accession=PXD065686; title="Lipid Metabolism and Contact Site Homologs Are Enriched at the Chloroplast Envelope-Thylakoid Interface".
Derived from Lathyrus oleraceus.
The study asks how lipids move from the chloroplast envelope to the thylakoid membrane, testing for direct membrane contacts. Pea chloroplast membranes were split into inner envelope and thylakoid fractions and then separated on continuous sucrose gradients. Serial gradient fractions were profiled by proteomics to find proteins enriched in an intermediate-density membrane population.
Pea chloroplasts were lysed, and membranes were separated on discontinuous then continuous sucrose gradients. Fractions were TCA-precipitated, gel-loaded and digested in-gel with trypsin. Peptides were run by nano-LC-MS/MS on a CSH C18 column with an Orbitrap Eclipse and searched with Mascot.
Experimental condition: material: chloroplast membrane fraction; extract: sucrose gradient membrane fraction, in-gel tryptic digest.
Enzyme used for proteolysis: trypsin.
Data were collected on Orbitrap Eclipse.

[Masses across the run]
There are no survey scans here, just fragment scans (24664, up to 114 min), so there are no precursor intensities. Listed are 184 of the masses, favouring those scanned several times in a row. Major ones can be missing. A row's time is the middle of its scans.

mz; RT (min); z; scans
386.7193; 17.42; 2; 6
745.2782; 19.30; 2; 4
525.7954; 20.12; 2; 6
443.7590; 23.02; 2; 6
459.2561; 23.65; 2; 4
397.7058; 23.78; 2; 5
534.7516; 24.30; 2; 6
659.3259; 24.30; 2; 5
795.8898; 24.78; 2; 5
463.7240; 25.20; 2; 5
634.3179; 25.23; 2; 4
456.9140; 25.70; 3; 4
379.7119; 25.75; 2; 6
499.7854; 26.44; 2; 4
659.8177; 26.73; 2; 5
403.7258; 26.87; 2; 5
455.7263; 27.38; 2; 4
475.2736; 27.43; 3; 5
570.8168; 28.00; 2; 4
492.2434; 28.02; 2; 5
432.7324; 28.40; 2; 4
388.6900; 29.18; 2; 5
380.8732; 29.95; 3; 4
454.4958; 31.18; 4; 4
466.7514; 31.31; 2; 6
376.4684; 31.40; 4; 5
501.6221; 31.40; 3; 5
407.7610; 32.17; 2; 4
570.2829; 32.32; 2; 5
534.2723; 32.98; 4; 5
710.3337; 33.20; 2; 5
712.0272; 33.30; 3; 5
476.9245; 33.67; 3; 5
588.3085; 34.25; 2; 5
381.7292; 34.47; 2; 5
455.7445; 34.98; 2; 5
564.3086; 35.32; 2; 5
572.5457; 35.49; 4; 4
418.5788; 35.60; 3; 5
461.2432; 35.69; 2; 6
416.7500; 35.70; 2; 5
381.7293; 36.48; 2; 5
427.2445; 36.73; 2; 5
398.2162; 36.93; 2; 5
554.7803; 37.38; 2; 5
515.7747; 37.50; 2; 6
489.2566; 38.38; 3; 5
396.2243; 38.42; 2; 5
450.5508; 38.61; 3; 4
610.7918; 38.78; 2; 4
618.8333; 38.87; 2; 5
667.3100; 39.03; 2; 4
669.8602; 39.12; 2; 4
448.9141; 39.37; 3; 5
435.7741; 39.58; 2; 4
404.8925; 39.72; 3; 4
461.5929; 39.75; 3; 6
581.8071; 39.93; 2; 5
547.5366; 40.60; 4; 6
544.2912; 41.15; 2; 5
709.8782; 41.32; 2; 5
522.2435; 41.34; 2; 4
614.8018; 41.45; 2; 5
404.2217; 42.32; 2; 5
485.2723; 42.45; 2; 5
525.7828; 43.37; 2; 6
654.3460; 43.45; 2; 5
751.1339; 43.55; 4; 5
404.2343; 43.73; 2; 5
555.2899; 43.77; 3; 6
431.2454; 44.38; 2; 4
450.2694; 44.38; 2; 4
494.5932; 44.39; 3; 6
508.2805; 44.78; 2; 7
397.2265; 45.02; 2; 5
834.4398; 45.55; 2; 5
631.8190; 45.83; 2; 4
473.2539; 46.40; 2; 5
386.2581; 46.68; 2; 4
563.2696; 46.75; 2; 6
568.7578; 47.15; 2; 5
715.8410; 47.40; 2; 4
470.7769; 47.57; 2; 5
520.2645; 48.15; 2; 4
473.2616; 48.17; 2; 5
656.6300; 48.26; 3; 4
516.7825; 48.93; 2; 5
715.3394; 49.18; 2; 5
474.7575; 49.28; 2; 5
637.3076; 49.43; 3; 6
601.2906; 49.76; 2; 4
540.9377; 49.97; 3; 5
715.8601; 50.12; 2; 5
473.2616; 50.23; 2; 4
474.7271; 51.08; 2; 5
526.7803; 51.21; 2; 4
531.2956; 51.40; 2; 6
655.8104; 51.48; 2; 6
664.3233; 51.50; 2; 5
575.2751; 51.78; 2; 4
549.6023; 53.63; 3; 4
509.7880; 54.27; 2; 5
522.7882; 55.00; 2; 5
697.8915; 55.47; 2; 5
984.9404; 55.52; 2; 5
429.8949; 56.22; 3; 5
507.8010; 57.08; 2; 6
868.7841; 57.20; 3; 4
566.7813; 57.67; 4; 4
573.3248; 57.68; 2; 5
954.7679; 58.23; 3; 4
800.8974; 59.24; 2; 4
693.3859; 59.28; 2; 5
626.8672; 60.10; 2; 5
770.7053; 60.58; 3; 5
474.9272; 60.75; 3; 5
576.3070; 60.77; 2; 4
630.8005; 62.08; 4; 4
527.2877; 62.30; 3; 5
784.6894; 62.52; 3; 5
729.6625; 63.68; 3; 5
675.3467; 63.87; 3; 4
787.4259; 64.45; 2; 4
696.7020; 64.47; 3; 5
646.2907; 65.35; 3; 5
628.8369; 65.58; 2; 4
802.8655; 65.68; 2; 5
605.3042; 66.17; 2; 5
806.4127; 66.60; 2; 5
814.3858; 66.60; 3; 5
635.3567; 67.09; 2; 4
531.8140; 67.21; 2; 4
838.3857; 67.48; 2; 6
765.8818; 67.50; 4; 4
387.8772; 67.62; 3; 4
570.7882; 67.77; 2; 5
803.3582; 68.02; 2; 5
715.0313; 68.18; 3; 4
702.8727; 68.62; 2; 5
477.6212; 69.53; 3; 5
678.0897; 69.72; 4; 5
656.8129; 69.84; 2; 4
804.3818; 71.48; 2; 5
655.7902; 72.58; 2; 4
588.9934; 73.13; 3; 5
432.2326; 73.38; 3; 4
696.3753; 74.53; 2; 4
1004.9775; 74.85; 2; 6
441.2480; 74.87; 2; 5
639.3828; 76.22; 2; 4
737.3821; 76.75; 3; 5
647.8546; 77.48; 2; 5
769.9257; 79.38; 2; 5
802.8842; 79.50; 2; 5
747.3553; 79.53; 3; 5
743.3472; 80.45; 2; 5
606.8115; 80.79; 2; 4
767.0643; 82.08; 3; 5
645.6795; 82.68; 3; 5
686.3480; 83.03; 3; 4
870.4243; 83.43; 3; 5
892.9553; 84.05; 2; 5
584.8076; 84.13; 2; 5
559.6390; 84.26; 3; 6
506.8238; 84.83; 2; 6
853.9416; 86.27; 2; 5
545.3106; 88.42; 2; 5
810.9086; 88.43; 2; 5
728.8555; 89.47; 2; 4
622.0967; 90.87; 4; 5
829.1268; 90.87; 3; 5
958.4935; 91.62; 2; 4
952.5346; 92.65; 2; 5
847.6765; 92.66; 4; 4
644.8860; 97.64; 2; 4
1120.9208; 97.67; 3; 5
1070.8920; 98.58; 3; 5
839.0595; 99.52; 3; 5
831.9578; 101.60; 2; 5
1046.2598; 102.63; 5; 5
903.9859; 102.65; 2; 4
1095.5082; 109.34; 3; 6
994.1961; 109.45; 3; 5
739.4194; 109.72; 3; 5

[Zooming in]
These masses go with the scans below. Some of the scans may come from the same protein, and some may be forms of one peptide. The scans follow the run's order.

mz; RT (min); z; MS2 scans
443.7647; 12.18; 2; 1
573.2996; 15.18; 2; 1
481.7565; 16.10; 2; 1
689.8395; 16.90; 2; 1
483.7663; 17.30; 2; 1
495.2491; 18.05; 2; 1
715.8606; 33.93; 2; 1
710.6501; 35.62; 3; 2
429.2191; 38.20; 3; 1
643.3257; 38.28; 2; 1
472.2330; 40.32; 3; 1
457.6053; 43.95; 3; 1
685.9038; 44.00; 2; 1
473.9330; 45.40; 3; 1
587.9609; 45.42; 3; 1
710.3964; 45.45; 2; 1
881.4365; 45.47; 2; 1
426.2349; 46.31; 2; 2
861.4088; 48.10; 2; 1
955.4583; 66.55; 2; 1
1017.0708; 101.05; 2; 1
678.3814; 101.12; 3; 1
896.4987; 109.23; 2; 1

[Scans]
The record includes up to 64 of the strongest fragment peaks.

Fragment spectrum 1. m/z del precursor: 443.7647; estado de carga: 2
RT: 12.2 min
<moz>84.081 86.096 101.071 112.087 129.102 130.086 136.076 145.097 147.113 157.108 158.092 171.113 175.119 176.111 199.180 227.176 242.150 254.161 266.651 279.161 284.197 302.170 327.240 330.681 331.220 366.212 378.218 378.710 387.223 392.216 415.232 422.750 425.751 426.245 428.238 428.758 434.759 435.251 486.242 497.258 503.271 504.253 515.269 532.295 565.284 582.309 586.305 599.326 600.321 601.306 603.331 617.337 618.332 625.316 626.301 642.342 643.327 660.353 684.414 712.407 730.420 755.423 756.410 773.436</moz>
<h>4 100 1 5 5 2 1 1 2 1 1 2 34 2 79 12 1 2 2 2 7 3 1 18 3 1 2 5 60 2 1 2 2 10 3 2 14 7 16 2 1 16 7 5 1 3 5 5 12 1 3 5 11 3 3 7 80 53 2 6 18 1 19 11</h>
Annotation:
175.119: y1 +R
331.220: y2 +R
532.295: y4 +SN
266.651: y4++
603.331: y5 +A
302.170: y5++
660.353: y6 +G
330.681: y6++
773.436: y7 +I
387.223: y7++
227.176: b2 +II
284.197: b3 +G
712.407: b7
157.108: y1-H2O
158.092: y1-NH3
428.238: y3-NH3
515.269: y4-NH3
586.305: y5-NH3
642.342: y6-H2O
643.327: y6-NH3
755.423: y7-H2O
756.410: y7-NH3
378.218: y7-H2O++
378.710: y7-NH3++
199.180: a2
684.414: a7
434.759: prec-H2O++
435.251: prec-NH3++
171.113: internal-IG
242.150: internal-IGA
86.096: imm(L/I)
112.087: imm(R-NH3)
Match: IIGASNRR - confident
Protein: Large ribosomal subunit protein uL14c (rpl14, D5MAM6)

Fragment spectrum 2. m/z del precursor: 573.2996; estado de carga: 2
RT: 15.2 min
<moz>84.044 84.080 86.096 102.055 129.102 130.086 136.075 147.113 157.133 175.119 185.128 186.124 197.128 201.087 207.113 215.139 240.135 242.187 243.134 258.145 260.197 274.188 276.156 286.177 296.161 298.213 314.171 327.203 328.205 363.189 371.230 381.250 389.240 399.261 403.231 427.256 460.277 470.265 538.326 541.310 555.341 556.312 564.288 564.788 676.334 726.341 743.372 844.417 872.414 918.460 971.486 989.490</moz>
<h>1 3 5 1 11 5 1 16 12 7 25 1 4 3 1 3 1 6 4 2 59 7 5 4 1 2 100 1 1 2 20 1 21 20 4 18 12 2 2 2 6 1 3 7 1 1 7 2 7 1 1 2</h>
Annotation: no ion series assigned
Match: no peptide assigned

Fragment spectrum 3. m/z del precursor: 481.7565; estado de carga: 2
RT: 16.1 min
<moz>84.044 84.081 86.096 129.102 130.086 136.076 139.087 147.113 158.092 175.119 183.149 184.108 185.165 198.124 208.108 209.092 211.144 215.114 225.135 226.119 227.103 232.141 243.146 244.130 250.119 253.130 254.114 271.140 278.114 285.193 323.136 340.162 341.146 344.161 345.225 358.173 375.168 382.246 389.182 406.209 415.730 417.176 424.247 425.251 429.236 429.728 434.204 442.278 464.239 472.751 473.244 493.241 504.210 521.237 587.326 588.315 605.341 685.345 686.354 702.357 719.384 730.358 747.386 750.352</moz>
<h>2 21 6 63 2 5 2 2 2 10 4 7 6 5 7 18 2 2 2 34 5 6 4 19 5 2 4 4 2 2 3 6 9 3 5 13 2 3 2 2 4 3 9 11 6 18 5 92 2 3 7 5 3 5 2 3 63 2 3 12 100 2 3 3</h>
Annotation:
175.119: y1 +R
232.141: y2 +G
345.225: y3 +L
442.278: y4 +P
605.341: y5 +Y
719.384: y6 +N
424.247: y7++ +K
244.130: b2 +DK
358.173: b3 +N
521.237: b4 +Y
158.092: y1-NH3
215.114: y2-NH3
425.251: y4-NH3
588.315: y5-NH3
702.357: y6-NH3
415.730: y7-NH3++
226.119: b2-H2O
227.103: b2-NH3
340.162: b3-H2O
341.146: b3-NH3
504.210: b4-NH3
493.241: a4
472.751: prec-H2O++
473.244: prec-NH3++
183.149: internal-PL-CO
211.144: internal-PL
243.146: internal-KN
250.119: internal-NY-CO
278.114: internal-NY
375.168: internal-NYP
406.209: internal-KNY
84.081: imm(K-NH3)
86.096: imm(L/I)
136.076: imm(Y)
Match: DKNYPLGR - confident
Protein: AIG1-type G domain-containing protein (KIW84_014572, A0A9D5GZA4)

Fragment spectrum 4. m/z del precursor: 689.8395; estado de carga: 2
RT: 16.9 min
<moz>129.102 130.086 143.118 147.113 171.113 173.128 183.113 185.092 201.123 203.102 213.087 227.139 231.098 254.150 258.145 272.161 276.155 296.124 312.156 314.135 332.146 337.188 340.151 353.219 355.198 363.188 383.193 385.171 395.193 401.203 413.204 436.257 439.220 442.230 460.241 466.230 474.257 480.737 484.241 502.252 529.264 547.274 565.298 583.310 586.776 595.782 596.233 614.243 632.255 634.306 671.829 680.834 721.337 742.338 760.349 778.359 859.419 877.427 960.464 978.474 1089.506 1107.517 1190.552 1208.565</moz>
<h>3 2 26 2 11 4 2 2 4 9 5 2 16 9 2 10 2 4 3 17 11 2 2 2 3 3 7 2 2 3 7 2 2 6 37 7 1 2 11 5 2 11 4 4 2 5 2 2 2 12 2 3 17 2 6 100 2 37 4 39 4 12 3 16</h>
Annotation:
147.113: y1 +K
276.155: y2 +E
363.188: y3 +S
460.241: y4 +P
547.274: y5 +S
634.306: y6 +S
721.337: y7 +S
778.359: y8 +G
877.427: y9 +V
439.220: y9++
978.474: y10 +T
1107.517: y11 +E
1208.565: y12 +T
171.113: b2 +AV
272.161: b3 +T
401.203: b4 +E
502.252: b5 +T
129.102: y1-H2O
130.086: y1-NH3
258.145: y2-H2O
442.230: y4-H2O
529.264: y5-H2O
760.349: y8-H2O
859.419: y9-H2O
960.464: y10-H2O
480.737: y10-H2O++
1089.506: y11-H2O
1190.552: y12-H2O
595.782: y12-H2O++
254.150: b3-H2O
383.193: b4-H2O
484.241: b5-H2O
583.310: b6-H2O
143.118: a2
474.257: a5
680.834: prec-H2O++
173.128: internal-VT-CO
183.113: internal-VT-H2O
185.092: internal-SP
201.123: internal-VT
203.102: internal-TE-CO
213.087: internal-TE-H2O
231.098: internal-TE
296.124: internal-PSE-H2O
314.135: internal-PSE
332.146: internal-TET
Match: AVTETVGSSSPSEK - confident
Protein: AIG1-type G domain-containing protein (KIW84_014572, A0A9D5GZA4)

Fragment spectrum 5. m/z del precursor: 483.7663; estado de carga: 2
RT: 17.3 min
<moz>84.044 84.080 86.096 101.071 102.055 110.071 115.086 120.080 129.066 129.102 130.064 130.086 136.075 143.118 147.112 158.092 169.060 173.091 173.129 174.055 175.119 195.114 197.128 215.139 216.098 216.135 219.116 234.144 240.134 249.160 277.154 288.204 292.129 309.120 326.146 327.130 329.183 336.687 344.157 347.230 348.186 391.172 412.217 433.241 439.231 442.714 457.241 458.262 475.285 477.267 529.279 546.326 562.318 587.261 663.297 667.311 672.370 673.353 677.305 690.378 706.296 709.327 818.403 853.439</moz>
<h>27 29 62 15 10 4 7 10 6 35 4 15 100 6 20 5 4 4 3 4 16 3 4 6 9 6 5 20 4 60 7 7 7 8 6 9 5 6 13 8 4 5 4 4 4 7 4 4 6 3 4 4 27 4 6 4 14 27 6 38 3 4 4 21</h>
Annotation:
147.112: y1 +K
234.144: y2 +S
347.230: y3 +I
475.285: y4 +Q
562.318: y5 +S
690.378: y6 +Q
853.439: y7 +Y
277.154: b2 +LY
129.102: y1-H2O
130.086: y1-NH3
216.135: y2-H2O
458.262: y4-NH3
672.370: y6-H2O
673.353: y6-NH3
336.687: y6-H2O++
249.160: a2
216.098: internal-QS
292.129: internal-YQ
326.146: internal-QSQ-H2O
329.183: internal-SQI
344.157: internal-QSQ
457.241: internal-QSQI
84.044: imm(Q-NH3)
84.080: imm(K-NH3)
86.096: imm(L/I)
101.071: imm(Q)
136.075: imm(Y)
Match: LYQSQISK - confident
Protein: AIG1-type G domain-containing protein (KIW84_014572, A0A9D5GZA4)

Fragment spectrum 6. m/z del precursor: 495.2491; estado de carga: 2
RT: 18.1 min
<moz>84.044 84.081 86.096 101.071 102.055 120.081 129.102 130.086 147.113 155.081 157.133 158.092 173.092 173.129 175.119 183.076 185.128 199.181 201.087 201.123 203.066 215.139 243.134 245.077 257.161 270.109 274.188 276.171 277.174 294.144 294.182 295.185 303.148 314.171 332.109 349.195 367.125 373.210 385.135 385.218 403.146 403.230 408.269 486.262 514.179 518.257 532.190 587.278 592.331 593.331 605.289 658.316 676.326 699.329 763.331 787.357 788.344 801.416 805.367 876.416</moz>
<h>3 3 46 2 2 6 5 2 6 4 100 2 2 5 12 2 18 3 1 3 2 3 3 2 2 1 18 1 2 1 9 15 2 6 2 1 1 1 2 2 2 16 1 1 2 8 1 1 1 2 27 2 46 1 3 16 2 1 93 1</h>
Annotation:
175.119: y1 +R
274.188: y2 +V
403.230: y3 +E
518.257: y4 +D
605.289: y5 +S
303.148: y5++
676.326: y6 +A
805.367: y7 +E
185.128: b2 +AI
314.171: b3 +E
158.092: y1-NH3
257.161: y2-NH3
385.218: y3-H2O
294.144: y5-H2O++
658.316: y6-H2O
787.357: y7-H2O
788.344: y7-NH3
157.133: a2
173.092: internal-EA-CO
183.076: internal-EA-H2O
201.087: internal-EA
203.066: internal-SD
215.139: internal-IE-CO
243.134: internal-IE
245.077: internal-DE
332.109: internal-SDE
403.146: internal-EASD
84.044: imm(E-H2O)
86.096: imm(L/I)
102.055: imm(E)
Match: AIEASDEVR - confident
Protein: 60S ribosomal protein L19 (KIW84_025144, A0A9D4YIQ2)

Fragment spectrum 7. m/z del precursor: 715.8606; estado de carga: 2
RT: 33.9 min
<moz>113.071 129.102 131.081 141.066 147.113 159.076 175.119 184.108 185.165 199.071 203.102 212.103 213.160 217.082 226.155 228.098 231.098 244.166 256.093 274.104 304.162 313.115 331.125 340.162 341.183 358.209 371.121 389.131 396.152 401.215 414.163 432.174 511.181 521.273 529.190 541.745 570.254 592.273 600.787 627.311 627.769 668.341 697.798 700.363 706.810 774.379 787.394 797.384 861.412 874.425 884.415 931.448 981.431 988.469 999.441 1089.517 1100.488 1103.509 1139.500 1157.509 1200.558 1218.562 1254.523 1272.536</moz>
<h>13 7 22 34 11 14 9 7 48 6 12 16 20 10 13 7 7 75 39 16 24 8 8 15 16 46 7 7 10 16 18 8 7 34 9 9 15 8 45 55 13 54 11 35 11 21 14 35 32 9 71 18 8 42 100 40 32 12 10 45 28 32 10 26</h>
Annotation:
175.119: y1 +R
304.162: y2 +E
700.363: y6
787.394: y7 +S
874.425: y8 +S
931.448: y9 +G
988.469: y10 +G
1089.517: y11 +T
1218.562: y12 +E
213.160: b2 +VI
1200.558: y12-H2O
185.165: a2
Match: VIETGGSSPALDER - confident
Protein: AIG1-type G domain-containing protein (KIW84_014572, A0A9D5GZA4)

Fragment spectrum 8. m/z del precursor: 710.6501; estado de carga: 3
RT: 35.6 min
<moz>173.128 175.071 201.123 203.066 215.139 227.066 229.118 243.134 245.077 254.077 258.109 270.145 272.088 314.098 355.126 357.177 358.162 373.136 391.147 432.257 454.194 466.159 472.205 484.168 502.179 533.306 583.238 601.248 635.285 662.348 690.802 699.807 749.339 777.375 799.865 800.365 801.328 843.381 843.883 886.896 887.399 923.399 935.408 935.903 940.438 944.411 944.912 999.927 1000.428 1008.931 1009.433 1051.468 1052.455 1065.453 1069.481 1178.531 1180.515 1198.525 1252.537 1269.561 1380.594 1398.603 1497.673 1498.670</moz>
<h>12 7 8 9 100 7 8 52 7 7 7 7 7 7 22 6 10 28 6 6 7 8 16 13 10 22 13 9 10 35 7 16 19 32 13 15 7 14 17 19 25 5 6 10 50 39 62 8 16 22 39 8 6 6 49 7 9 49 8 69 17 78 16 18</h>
Annotation:
432.257: y3 +REK
533.306: y4 +T
662.348: y5 +E
777.375: y6 +D
940.438: y7 +Y
1069.481: y8 +E
1198.525: y9 +E
1269.561: y10 +A
635.285: y10++
1398.603: y11 +E
699.807: y11++
1497.673: y12 +V
749.339: y12++
799.865: y13++ +T
843.381: y14++ +S
886.896: y15++ +S
944.411: y16++ +D
1008.931: y17++ +E
243.134: b2 +IE
358.162: b3 +D
1051.468: y8-H2O
1052.455: y8-NH3
1180.515: y9-H2O
1252.537: y10-NH3
1380.594: y11-H2O
690.802: y11-H2O++
935.408: y16-H2O++
935.903: y16-NH3++
999.927: y17-H2O++
215.139: a2
173.128: internal-TV-CO
175.071: internal-SS
201.123: internal-TV
203.066: internal-DS
227.066: internal-ED-H2O
229.118: internal-VE
245.077: internal-ED
391.147: internal-DSST
800.365: y13++ isotope
843.883: y14++ isotope
887.399: y15++ isotope
944.912: y16++ isotope
1000.428: y17-H2O++ isotope
1009.433: y17++ isotope
1498.670: y12 isotope
Match: IEDSSTVEAEEYDETREK - confident
Protein: AIG1-type G domain-containing protein (KIW84_014572, A0A9D5GZA4)

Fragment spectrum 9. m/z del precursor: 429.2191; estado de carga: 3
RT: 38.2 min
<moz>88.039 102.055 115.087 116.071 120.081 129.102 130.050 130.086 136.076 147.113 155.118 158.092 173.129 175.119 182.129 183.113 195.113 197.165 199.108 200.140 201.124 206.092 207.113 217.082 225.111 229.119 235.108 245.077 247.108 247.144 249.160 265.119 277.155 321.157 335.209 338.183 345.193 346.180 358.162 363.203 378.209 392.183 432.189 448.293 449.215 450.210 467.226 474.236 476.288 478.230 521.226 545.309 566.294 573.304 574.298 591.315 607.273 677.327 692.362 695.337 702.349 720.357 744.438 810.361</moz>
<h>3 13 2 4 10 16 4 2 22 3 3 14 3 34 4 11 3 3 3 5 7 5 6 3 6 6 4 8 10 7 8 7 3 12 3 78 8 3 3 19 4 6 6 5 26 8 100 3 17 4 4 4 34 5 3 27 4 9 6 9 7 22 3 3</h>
Annotation:
175.119: y1 +R
338.183: y2 +Y
467.226: y3 +E
566.294: y4 +V
695.337: y5 +E
810.361: y6 +D
200.140: b2 +KA
363.203: b3 +Y
476.288: b4 +L
591.315: b5 +D
720.357: b6 +E
158.092: y1-NH3
321.157: y2-NH3
449.215: y3-H2O
225.111: y3-H2O++
677.327: y5-H2O
182.129: b2-H2O
183.113: b2-NH3
345.193: b3-H2O
346.180: b3-NH3
573.304: b5-H2O
702.349: b6-H2O
335.209: a3
448.293: a4
692.362: a6
201.124: internal-LD-CO
207.113: internal-AY-CO
217.082: internal-DE-CO
229.119: internal-LD
235.108: internal-AY
245.077: internal-DE
249.160: internal-YL-CO
277.155: internal-YL
358.162: internal-LDE
392.183: internal-YLD
521.226: internal-YLDE
88.039: imm(D)
102.055: imm(E)
136.076: imm(Y)
Match: KAYLDEVEYR - confident
Protein: AIG1-type G domain-containing protein (KIW84_014572, A0A9D5GZA4)

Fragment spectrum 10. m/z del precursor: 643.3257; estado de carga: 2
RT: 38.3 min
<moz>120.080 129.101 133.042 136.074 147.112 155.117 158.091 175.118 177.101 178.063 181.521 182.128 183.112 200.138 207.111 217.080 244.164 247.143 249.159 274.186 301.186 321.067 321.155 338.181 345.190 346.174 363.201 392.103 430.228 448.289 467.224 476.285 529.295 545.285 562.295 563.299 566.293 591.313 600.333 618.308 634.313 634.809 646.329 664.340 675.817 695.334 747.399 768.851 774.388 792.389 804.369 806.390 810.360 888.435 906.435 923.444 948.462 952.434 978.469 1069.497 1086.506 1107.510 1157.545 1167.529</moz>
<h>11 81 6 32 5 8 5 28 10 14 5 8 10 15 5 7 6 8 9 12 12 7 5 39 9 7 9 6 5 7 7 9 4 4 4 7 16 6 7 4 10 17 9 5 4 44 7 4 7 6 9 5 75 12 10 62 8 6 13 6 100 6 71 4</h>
Same neutral mass as scan 9, at another charge and at about the same time. Shared peaks include that scan's b4, b5, y1, y2, y3, y4, y5 and y6.
Annotation:
175.118: y1 +R
338.181: y2 +Y
467.224: y3 +E
566.293: y4 +V
695.334: y5 +E
810.360: y6 +D
923.444: y7 +L
1086.506: y8 +Y
1157.545: y9 +A
200.138: b2 +KA
363.201: b3 +Y
476.285: b4 +L
591.313: b5 +D
948.462: b8 +EVE
158.091: y1-NH3
321.155: y2-NH3
182.128: b2-H2O
183.112: b2-NH3
345.190: b3-H2O
346.174: b3-NH3
448.289: a4
634.313: prec-H2O++
634.809: prec-NH3++
136.074: imm(Y)
Match: KAYLDEVEYR - confident
Protein: AIG1-type G domain-containing protein (KIW84_014572, A0A9D5GZA4)

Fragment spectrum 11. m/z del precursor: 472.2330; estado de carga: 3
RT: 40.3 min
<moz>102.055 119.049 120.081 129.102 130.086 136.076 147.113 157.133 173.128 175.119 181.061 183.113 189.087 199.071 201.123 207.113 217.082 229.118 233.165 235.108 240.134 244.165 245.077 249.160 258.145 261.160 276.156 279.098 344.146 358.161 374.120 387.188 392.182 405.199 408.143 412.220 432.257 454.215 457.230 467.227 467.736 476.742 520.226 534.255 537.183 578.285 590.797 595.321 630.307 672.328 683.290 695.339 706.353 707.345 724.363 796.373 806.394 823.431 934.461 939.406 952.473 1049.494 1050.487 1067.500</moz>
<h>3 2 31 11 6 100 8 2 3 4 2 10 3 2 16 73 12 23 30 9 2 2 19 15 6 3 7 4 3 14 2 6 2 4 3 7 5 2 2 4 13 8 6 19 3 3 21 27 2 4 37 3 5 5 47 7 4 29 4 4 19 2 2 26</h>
Annotation:
147.113: y1 +K
276.156: y2 +E
432.257: y3 +R
595.321: y4 +Y
724.363: y5 +E
823.431: y6 +V
412.220: y6++
952.473: y7 +E
476.742: y7++
1067.500: y8 +D
534.255: y8++
590.797: y9++ +L
672.328: y10++ +Y
235.108: b2 +AY
129.102: y1-H2O
130.086: y1-NH3
258.145: y2-H2O
706.353: y5-H2O
934.461: y7-H2O
467.736: y7-H2O++
1049.494: y8-H2O
207.113: a2
201.123: internal-LD-CO
217.082: internal-DE-CO
229.118: internal-LD
245.077: internal-DE
344.146: internal-DEV
358.161: internal-LDE
392.182: internal-YLD
457.230: internal-LDEV
102.055: imm(E)
136.076: imm(Y)
Match: AYLDEVEYREK - confident
Protein: AIG1-type G domain-containing protein (KIW84_014572, A0A9D5GZA4)
Further peaks fit a co-eluting peptide: FIYDEEK, charge 2, m/z 472.22; its peaks: b2 261.160, y3 405.199, y4 520.226, y5 683.290, y6 796.373

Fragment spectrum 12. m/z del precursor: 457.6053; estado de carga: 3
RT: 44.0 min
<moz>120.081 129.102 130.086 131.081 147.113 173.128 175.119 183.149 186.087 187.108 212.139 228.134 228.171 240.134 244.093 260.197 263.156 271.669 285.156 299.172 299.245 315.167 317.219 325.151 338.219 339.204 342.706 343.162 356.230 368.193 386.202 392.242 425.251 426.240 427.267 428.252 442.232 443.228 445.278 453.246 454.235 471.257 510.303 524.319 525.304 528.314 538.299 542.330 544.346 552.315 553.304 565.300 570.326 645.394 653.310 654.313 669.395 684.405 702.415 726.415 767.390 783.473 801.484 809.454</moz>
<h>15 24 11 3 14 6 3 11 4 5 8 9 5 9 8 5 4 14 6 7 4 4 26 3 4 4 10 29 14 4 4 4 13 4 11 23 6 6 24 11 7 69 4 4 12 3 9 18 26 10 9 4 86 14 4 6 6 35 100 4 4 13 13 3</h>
Annotation:
147.113: y1 +K
260.197: y2 +I
317.219: y3 +G
445.278: y4 +Q
544.346: y5 +V
645.394: y6 +T
702.415: y7 +G
801.484: y8 +V
228.171: b2 +KV
356.230: b3 +Q
471.257: b4 +D
570.326: b5 +V
669.395: b6 +V
726.415: b7 +G
129.102: y1-H2O
130.086: y1-NH3
427.267: y4-H2O
428.252: y4-NH3
684.405: y7-H2O
342.706: y7-H2O++
783.473: y8-H2O
392.242: y8-H2O++
338.219: b3-H2O
339.204: b3-NH3
453.246: b4-H2O
552.315: b5-H2O
553.304: b5-NH3
809.454: b8-H2O
542.330: a5
186.087: internal-QG
228.134: internal-VQ
244.093: internal-QD
285.156: internal-VQG
299.172: internal-QGI
343.162: internal-VQD
386.202: internal-GTVQ
442.232: internal-VQDV
Match: KVQDVVGTVQGIK - confident
Protein: AIG1-type G domain-containing protein (KIW84_014572, A0A9D5GZA4)

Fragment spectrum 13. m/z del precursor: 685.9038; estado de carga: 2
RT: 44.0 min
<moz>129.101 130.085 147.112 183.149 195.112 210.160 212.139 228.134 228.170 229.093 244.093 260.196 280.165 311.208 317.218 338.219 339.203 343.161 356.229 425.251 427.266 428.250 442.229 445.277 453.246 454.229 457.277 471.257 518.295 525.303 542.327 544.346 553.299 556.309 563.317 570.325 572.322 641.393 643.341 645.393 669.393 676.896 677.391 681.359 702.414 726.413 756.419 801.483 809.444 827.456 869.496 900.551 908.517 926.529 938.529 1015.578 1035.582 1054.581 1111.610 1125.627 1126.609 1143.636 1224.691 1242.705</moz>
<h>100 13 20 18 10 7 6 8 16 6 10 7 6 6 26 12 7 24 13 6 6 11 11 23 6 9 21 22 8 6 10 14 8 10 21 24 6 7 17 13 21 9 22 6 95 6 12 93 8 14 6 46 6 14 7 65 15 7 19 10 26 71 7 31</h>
The same neutral mass as scan 12, in a different charge state and at about the same time. Shared peaks include that scan's y1, y2, y3, y4, y5, y6, y7 and y8.
Annotation:
147.112: y1 +K
260.196: y2 +I
317.218: y3 +G
445.277: y4 +Q
544.346: y5 +V
645.393: y6 +T
702.414: y7 +G
801.483: y8 +V
900.551: y9 +V
1015.578: y10 +D
1143.636: y11 +Q
572.322: y11++
1242.705: y12 +V
228.170: b2 +KV
356.229: b3 +Q
471.257: b4 +D
570.325: b5 +V
669.393: b6 +V
726.413: b7 +G
827.456: b8 +T
926.529: b9 +V
1054.581: b10 +Q
1111.610: b11 +G
556.309: b11++
1224.691: b12 +I
129.101: y1-H2O
130.085: y1-NH3
427.266: y4-H2O
428.250: y4-NH3
1125.627: y11-H2O
1126.609: y11-NH3
563.317: y11-H2O++
210.160: b2-H2O
338.219: b3-H2O
339.203: b3-NH3
453.246: b4-H2O
454.229: b4-NH3
553.299: b5-NH3
809.444: b8-H2O
908.517: b9-H2O
542.327: a5
641.393: a6
676.896: prec-H2O++
677.391: prec-NH3++
228.134: internal-VQ
244.093: internal-QD
343.161: internal-VQD
442.229: internal-VQDV
Match: KVQDVVGTVQGIK - confident
Protein: AIG1-type G domain-containing protein (KIW84_014572, A0A9D5GZA4)

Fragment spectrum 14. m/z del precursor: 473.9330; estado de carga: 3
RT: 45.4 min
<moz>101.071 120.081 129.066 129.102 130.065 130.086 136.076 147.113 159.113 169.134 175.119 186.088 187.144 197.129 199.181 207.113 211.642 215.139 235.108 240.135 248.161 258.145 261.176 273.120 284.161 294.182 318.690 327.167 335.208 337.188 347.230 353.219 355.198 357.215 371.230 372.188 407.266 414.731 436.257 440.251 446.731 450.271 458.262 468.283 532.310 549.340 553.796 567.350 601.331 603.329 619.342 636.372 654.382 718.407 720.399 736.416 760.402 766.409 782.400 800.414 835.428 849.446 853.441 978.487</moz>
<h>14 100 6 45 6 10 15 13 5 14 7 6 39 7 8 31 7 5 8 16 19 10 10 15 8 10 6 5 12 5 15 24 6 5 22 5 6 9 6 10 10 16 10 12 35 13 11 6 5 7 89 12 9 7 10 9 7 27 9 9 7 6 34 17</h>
Annotation:
147.113: y1 +K
248.161: y2 +T
347.230: y3 +V
532.310: y5 +GQ
619.342: y6 +S
766.409: y7 +F
853.441: y8 +S
258.145: b2 +EK
371.230: b3 +I
468.283: b4 +P
567.350: b5 +V
654.382: b6 +S
129.102: y1-H2O
130.086: y1-NH3
458.262: y4-NH3
601.331: y6-H2O
835.428: y8-H2O
240.135: b2-H2O
353.219: b3-H2O
450.271: b4-H2O
549.340: b5-H2O
636.372: b6-H2O
318.690: b6-H2O++
169.134: internal-PV-CO
186.088: internal-GQ
197.129: internal-PV
207.113: internal-SF-CO
235.108: internal-SF
273.120: internal-SGQ
284.161: internal-PVS
372.188: internal-SGQV
101.071: imm(Q)
120.081: imm(F)
Match: EKIPVSFSGQVTK - confident
Protein: AIG1-type G domain-containing protein (KIW84_014572, A0A9D5GZA4)

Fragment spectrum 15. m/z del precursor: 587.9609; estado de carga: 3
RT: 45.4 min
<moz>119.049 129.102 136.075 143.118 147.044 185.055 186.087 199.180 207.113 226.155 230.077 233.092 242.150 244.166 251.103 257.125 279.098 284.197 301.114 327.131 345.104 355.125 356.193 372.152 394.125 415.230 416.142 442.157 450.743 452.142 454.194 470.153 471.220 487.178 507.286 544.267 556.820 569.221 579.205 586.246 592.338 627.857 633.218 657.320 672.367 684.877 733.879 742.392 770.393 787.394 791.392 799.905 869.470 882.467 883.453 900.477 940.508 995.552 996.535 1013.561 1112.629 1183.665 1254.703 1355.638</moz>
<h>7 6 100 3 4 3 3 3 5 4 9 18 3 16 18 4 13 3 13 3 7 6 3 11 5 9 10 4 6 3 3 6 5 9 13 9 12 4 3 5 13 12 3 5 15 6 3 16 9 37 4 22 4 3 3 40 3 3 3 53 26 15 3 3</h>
Annotation:
244.166: y2 +PK
415.230: y4 +GN
544.267: y5 +E
672.367: y6 +K
787.394: y7 +D
900.477: y8 +I
450.743: y8++
1013.561: y9 +L
507.286: y9++
1112.629: y10 +V
556.820: y10++
1183.665: y11 +A
592.338: y11++
1254.703: y12 +A
627.857: y12++
684.877: y13++ +N
742.392: y14++ +D
799.905: y15++ +D
279.098: b2 +YD
394.125: b3 +D
579.205: b5 +NA
129.102: y1-H2O
226.155: y2-H2O
882.467: y8-H2O
883.453: y8-NH3
995.552: y9-H2O
996.535: y9-NH3
733.879: y14-NH3++
791.392: y15-NH3++
633.218: b6-NH3
251.103: a2
186.087: internal-NA
230.077: internal-DN
242.150: internal-AAV
257.125: internal-NAA
284.197: internal-AVL
301.114: internal-DNA
345.104: internal-DDN
356.193: internal-NAAV
372.152: internal-DNAA
416.142: internal-DDNA
136.075: imm(Y)
Match: YDDNAAVLIDKEGNPK - confident
Protein: Large ribosomal subunit protein uL14c (rpl14, D5MAM6)

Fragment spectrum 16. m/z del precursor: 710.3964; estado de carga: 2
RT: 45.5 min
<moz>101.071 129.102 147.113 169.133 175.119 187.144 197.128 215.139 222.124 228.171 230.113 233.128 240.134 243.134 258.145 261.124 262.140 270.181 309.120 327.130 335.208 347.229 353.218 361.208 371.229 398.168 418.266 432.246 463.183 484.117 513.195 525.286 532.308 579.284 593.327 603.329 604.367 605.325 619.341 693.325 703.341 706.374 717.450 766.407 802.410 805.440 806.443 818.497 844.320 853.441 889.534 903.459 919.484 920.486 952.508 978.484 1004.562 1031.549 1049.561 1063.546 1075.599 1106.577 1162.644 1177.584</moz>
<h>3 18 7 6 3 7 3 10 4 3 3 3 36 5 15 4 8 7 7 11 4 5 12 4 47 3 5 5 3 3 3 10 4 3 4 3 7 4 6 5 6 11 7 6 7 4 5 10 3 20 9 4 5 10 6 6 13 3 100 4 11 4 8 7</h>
Same neutral mass as scan 14, in a different charge state and at about the same time. Shared peaks include that scan's b2, b3, y1, y3, y5, y6, y7 and y8.
Annotation:
147.113: y1 +K
347.229: y3 +VT
532.308: y5 +GQ
619.341: y6 +S
766.407: y7 +F
853.441: y8 +S
952.508: y9 +V
1049.561: y10 +P
525.286: y10++
1162.644: y11 +I
258.145: b2 +EK
371.229: b3 +I
129.102: y1-H2O
1031.549: y10-H2O
240.134: b2-H2O
353.218: b3-H2O
169.133: internal-PV-CO
197.128: internal-PV
101.071: imm(Q)
Match: EKIPVSFSGQVTK - confident
Protein: AIG1-type G domain-containing protein (KIW84_014572, A0A9D5GZA4)

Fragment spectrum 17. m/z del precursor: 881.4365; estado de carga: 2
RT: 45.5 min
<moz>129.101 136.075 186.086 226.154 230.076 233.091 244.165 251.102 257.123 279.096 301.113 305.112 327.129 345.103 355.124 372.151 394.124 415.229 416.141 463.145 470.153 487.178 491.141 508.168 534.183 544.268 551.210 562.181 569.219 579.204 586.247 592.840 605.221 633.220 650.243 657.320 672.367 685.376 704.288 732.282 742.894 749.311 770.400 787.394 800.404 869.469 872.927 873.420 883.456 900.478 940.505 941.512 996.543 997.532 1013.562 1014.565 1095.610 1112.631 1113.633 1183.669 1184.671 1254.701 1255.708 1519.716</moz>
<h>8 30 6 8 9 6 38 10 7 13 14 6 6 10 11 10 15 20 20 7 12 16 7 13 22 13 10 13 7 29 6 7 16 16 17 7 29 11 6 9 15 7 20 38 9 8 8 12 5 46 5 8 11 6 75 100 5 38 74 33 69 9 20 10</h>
Same neutral mass as scan 15, in a different charge state and at about the same time. The peaks in common include scan 15's y5, y6, y7, y8, y9, y10, y11 and y12.
Annotation:
244.165: y2 +PK
415.229: y4 +GN
544.268: y5 +E
672.367: y6 +K
787.394: y7 +D
900.478: y8 +I
1013.562: y9 +L
1112.631: y10 +V
1183.669: y11 +A
1254.701: y12 +A
279.096: b2 +YD
394.124: b3 +D
508.168: b4 +N
579.204: b5 +A
650.243: b6 +A
749.311: b7 +V
129.101: y1-H2O
226.154: y2-H2O
883.456: y8-NH3
996.543: y9-NH3
1095.610: y10-NH3
491.141: b4-NH3
562.181: b5-NH3
633.220: b6-NH3
732.282: b7-NH3
251.102: a2
551.210: a5
872.927: prec-NH3++
186.086: internal-NA
230.076: internal-DN
257.123: internal-NAA
301.113: internal-DNA
345.103: internal-DDN
372.151: internal-DNAA
416.141: internal-DDNA
136.075: imm(Y)
Match: YDDNAAVLIDKEGNPK - confident
Protein: Large ribosomal subunit protein uL14c (rpl14, D5MAM6)

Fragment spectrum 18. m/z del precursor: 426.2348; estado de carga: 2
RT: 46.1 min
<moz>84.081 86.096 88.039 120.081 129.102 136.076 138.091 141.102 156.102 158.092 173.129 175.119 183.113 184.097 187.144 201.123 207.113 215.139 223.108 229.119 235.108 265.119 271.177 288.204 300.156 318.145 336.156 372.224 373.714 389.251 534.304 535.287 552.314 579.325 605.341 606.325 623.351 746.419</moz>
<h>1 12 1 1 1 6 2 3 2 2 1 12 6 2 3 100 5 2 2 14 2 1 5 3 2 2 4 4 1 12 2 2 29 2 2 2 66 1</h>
Annotation:
175.119: y1 +R
288.204: y2 +L
389.251: y3 +T
552.314: y4 +Y
623.351: y5 +A
229.119: b2 +DL
300.156: b3 +A
158.092: y1-NH3
271.177: y2-NH3
372.224: y3-NH3
534.304: y4-H2O
535.287: y4-NH3
605.341: y5-H2O
606.325: y5-NH3
88.039: a1
201.123: a2
187.144: internal-TL-CO
207.113: internal-AY-CO
215.139: internal-TL
235.108: internal-AY
265.119: internal-YT
318.145: internal-AYT-H2O
336.156: internal-AYT
86.096: imm(L/I)
136.076: imm(Y)
Match: DLAYTLR - confident
Protein: AIG1-type G domain-containing protein (KIW84_014572, A0A9D5GZA4)

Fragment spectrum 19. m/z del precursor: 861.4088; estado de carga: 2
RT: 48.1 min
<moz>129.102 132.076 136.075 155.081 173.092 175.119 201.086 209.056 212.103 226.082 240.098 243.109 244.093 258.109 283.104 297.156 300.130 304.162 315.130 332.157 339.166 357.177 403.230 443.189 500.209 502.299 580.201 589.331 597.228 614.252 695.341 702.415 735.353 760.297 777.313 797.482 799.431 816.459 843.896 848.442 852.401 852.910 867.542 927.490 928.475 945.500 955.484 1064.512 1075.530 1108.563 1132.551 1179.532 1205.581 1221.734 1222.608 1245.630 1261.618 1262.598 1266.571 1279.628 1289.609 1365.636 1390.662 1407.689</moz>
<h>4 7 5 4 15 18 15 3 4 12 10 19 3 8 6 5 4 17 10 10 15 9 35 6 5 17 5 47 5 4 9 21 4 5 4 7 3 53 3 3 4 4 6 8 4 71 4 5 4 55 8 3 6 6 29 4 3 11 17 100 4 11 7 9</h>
Annotation:
175.119: y1 +R
304.162: y2 +E
403.230: y3 +V
502.299: y4 +V
589.331: y5 +S
702.415: y6 +L
816.459: y7 +N
945.500: y8 +E
1108.563: y9 +Y
1222.608: y10 +N
1279.628: y11 +G
1407.689: y12 +Q
201.086: b2 +AE
315.130: b3 +N
443.189: b4 +Q
500.209: b5 +G
614.252: b6 +N
777.313: b7 +Y
799.431: y7-NH3
927.490: y8-H2O
928.475: y8-NH3
1205.581: y10-NH3
1261.618: y11-H2O
1262.598: y11-NH3
1390.662: y12-NH3
695.341: y12-H2O++
597.228: b6-NH3
760.297: b7-NH3
173.092: a2
852.401: prec-H2O++
226.082: internal-EN-H2O
243.109: internal-NQ
244.093: internal-EN
300.130: internal-NQG
339.166: internal-ENL-H2O
357.177: internal-ENL
136.075: imm(Y)
852.910: prec-H2O++ isotope
Match: AENQGNYENLSVVER - confident
Protein: AIG1-type G domain-containing protein (KIW84_014572, A0A9D5GZA4)

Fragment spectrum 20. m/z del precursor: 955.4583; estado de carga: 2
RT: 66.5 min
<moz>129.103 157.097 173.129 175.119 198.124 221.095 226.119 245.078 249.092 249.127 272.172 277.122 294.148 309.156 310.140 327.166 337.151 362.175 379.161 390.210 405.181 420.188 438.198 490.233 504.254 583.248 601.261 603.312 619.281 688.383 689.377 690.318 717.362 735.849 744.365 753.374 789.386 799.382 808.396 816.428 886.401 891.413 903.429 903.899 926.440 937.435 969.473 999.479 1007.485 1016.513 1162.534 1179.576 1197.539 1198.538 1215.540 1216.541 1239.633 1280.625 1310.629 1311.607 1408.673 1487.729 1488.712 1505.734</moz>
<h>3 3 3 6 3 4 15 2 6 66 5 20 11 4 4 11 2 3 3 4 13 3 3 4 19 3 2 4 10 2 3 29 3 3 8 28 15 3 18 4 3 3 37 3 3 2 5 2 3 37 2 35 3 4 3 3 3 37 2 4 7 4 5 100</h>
Annotation:
175.119: y1 +R
390.210: y4 +SGA
504.254: y5 +N
619.281: y6 +D
690.318: y7 +A
789.386: y8 +V
903.429: y9 +N
1016.513: y10 +L
1179.576: y11 +Y
1280.625: y12 +T
1408.673: y13 +Q
1505.734: y14 +P
753.374: y14++
277.122: b2 +M(+31.99)I
405.181: b3 +Q
1007.485: b8
886.401: y9-NH3
999.479: y10-NH3
1487.729: y14-H2O
1488.712: y14-NH3
744.365: y14-H2O++
808.396: y15-H2O++
249.127: a2
198.124: internal-QP-CO
226.119: internal-QP
309.156: internal-PQT-H2O
327.166: internal-PQT
490.233: internal-PQTY
603.312: internal-PQTYL
717.362: internal-PQTYLN
Match: M(+31.99)IQPQTYLNVADNSGAR - leaning
Protein: Large ribosomal subunit protein uL14c (rpl14, D5MAM6), if the peptide is right

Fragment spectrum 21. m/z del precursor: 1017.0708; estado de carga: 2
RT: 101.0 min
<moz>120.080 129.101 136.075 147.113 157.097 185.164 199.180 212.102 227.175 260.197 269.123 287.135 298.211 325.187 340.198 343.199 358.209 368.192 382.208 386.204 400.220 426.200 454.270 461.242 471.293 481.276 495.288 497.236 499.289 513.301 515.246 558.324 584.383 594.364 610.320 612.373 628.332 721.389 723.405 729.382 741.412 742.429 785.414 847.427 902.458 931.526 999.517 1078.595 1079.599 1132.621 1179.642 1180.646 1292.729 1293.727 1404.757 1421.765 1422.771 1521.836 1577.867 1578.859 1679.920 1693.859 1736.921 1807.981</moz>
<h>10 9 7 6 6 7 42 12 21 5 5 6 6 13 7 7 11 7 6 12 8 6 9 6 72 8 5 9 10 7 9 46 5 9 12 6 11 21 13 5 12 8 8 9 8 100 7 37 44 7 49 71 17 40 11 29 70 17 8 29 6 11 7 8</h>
Annotation:
147.113: y1 +K
260.197: y2 +I
471.293: y4 +PN
558.324: y5 +S
721.389: y6 +Y
931.526: y8 +PL
1078.595: y9 +F
1179.642: y10 +T
1292.729: y11 +I
1421.765: y12 +E
1577.867: y14 +GV
227.175: b2 +II
298.211: b3 +A
513.301: b6 +GTG
612.373: b7 +V
741.412: b8 +E
129.101: y1-H2O
454.270: y4-NH3
1404.757: y12-NH3
495.288: b6-H2O
594.364: b7-H2O
723.405: b8-H2O
199.180: a2
157.097: internal-GV
212.102: internal-PN
287.135: internal-AGTG
325.187: internal-PNI
343.199: internal-IAGT
461.242: internal-PLYS
120.080: imm(F)
136.075: imm(Y)
1079.599: y9 isotope
1180.646: y10 isotope
Match: IIAGTGVEITFPLYSPNIK - confident
Protein: 60S ribosomal protein L19 (KIW84_025144, A0A9D4YIQ2)

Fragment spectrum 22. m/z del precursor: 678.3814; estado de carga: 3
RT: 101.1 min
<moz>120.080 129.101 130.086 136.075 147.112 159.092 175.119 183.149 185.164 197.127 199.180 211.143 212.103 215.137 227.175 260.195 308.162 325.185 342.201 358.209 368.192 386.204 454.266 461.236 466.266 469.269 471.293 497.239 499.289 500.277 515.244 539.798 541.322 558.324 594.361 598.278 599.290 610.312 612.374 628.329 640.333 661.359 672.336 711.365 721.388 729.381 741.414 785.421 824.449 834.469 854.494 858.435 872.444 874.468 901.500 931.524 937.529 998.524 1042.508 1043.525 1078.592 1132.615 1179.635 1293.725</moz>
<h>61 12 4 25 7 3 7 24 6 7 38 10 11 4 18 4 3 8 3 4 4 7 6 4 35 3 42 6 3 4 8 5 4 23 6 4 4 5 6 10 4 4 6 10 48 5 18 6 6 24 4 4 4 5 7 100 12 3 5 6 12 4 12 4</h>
Same neutral mass as scan 21, at another charge and at about the same time. Shared peaks include that scan's y1, y2, y4, y5, y6, y8, y9 and y10.
Annotation:
147.112: y1 +K
260.195: y2 +I
471.293: y4 +PN
558.324: y5 +S
721.388: y6 +Y
834.469: y7 +L
931.524: y8 +P
466.266: y8++
1078.592: y9 +F
539.798: y9++
1179.635: y10 +T
227.175: b2 +II
612.374: b7
741.414: b8 +E
854.494: b9 +I
129.101: y1-H2O
130.086: y1-NH3
454.266: y4-NH3
594.361: b7-H2O
937.529: b10-H2O
199.180: a2
183.149: internal-PL-CO
197.127: internal-IT-H2O
211.143: internal-PL
212.103: internal-PN
215.137: internal-IT
325.185: internal-PNI
342.201: internal-VEI
461.236: internal-PLYS
672.336: internal-PLYSPN
120.080: imm(F)
136.075: imm(Y)
Match: IIAGTGVEITFPLYSPNIK - confident
Protein: 60S ribosomal protein L19 (KIW84_025144, A0A9D4YIQ2)

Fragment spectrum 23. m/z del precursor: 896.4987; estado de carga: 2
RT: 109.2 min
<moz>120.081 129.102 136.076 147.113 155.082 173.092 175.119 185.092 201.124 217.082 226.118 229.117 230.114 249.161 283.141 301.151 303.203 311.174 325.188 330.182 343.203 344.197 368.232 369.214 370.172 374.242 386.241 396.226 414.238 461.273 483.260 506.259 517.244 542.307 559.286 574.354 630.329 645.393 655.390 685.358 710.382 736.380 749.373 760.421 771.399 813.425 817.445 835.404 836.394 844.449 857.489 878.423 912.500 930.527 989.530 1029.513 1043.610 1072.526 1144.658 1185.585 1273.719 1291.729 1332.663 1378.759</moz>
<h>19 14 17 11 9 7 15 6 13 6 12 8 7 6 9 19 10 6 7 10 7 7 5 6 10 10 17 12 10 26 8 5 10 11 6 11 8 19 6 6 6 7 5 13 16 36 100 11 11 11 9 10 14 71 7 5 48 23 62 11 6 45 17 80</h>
Annotation:
147.113: y1 +K
303.203: y3 +GV
374.242: y4 +A
461.273: y5 +S
574.354: y6 +L
645.393: y7 +A
760.421: y8 +D
817.445: y9 +G
930.527: y10 +L
1043.610: y11 +L
1144.658: y12 +T
1291.729: y13 +F
1378.759: y14 +S
173.092: b2 +AT
301.151: b4 +AG
414.238: b5 +L
129.102: y1-H2O
1273.719: y13-H2O
155.082: b2-H2O
226.118: b3-H2O
283.141: b4-H2O
396.226: b5-H2O
483.260: b6-H2O
630.329: b7-H2O
844.449: b9-H2O
386.241: a5
201.124: internal-LS
230.114: internal-TAG
120.081: imm(F)
Match: ATAGLSFTLLGDALSAGVK - confident
Protein: AIG1-type G domain-containing protein (KIW84_014572, A0A9D5GZA4)

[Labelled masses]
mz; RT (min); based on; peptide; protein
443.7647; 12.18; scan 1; IIGASNRR; rpl14
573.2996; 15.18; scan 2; unknown; -
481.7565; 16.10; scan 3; DKNYPLGR; AIG1-type G domain-containing protein (A0A9D5GZA4)
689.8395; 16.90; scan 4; AVTETVGSSSPSEK; AIG1-type G domain-containing protein (A0A9D5GZA4)
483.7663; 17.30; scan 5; LYQSQISK; AIG1-type G domain-containing protein (A0A9D5GZA4)
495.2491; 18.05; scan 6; AIEASDEVR; 60S ribosomal protein L19 (A0A9D4YIQ2)
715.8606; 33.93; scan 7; VIETGGSSPALDER; AIG1-type G domain-containing protein (A0A9D5GZA4)
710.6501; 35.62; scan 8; IEDSSTVEAEEYDETREK; AIG1-type G domain-containing protein (A0A9D5GZA4)
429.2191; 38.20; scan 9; KAYLDEVEYR; AIG1-type G domain-containing protein (A0A9D5GZA4)
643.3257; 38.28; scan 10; KAYLDEVEYR; AIG1-type G domain-containing protein (A0A9D5GZA4)
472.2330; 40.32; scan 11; AYLDEVEYREK; AIG1-type G domain-containing protein (A0A9D5GZA4)
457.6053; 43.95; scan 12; KVQDVVGTVQGIK; AIG1-type G domain-containing protein (A0A9D5GZA4)
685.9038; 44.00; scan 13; KVQDVVGTVQGIK; AIG1-type G domain-containing protein (A0A9D5GZA4)
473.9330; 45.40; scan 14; EKIPVSFSGQVTK; AIG1-type G domain-containing protein (A0A9D5GZA4)
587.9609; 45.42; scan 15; YDDNAAVLIDKEGNPK; rpl14
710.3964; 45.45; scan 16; EKIPVSFSGQVTK; AIG1-type G domain-containing protein (A0A9D5GZA4)
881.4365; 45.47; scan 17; YDDNAAVLIDKEGNPK; rpl14
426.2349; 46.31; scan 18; DLAYTLR; AIG1-type G domain-containing protein (A0A9D5GZA4)
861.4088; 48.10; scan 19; AENQGNYENLSVVER; AIG1-type G domain-containing protein (A0A9D5GZA4)
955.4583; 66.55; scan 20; M(+31.99)IQPQTYLNVADNSGAR (uncertain); rpl14, if the peptide is right
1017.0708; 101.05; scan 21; IIAGTGVEITFPLYSPNIK; 60S ribosomal protein L19 (A0A9D4YIQ2)
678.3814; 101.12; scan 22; IIAGTGVEITFPLYSPNIK; 60S ribosomal protein L19 (A0A9D4YIQ2)
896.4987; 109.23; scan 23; ATAGLSFTLLGDALSAGVK; AIG1-type G domain-containing protein (A0A9D5GZA4)

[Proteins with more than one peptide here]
- Scans 1, 15 and 17: 2 peptides of Large ribosomal subunit protein uL14c (rpl14, D5MAM6). These scans cover residues 24-31 and 79-94 of its 122 residues. Scan 20 may belong here too.
- Scans 3, 4, 5, 7, 8, 9, 10, 11, 12, 13, 14, 16, 18, 19 and 23: 12 peptides of AIG1-type G domain-containing protein (KIW84_014572, A0A9D5GZA4). These scans cover residues 368-390, 393-406, 447-460, 735-752, 860-872, 1126-1137, 1243-1255, 1290-1296, 1309-1327 and 1365-1372 of its 1455 residues.
- Scans 6, 21 and 22: 2 peptides of 60S ribosomal protein L19 (KIW84_025144, A0A9D4YIQ2). These scans cover residues 117-125 and 173-191 of its 220 residues.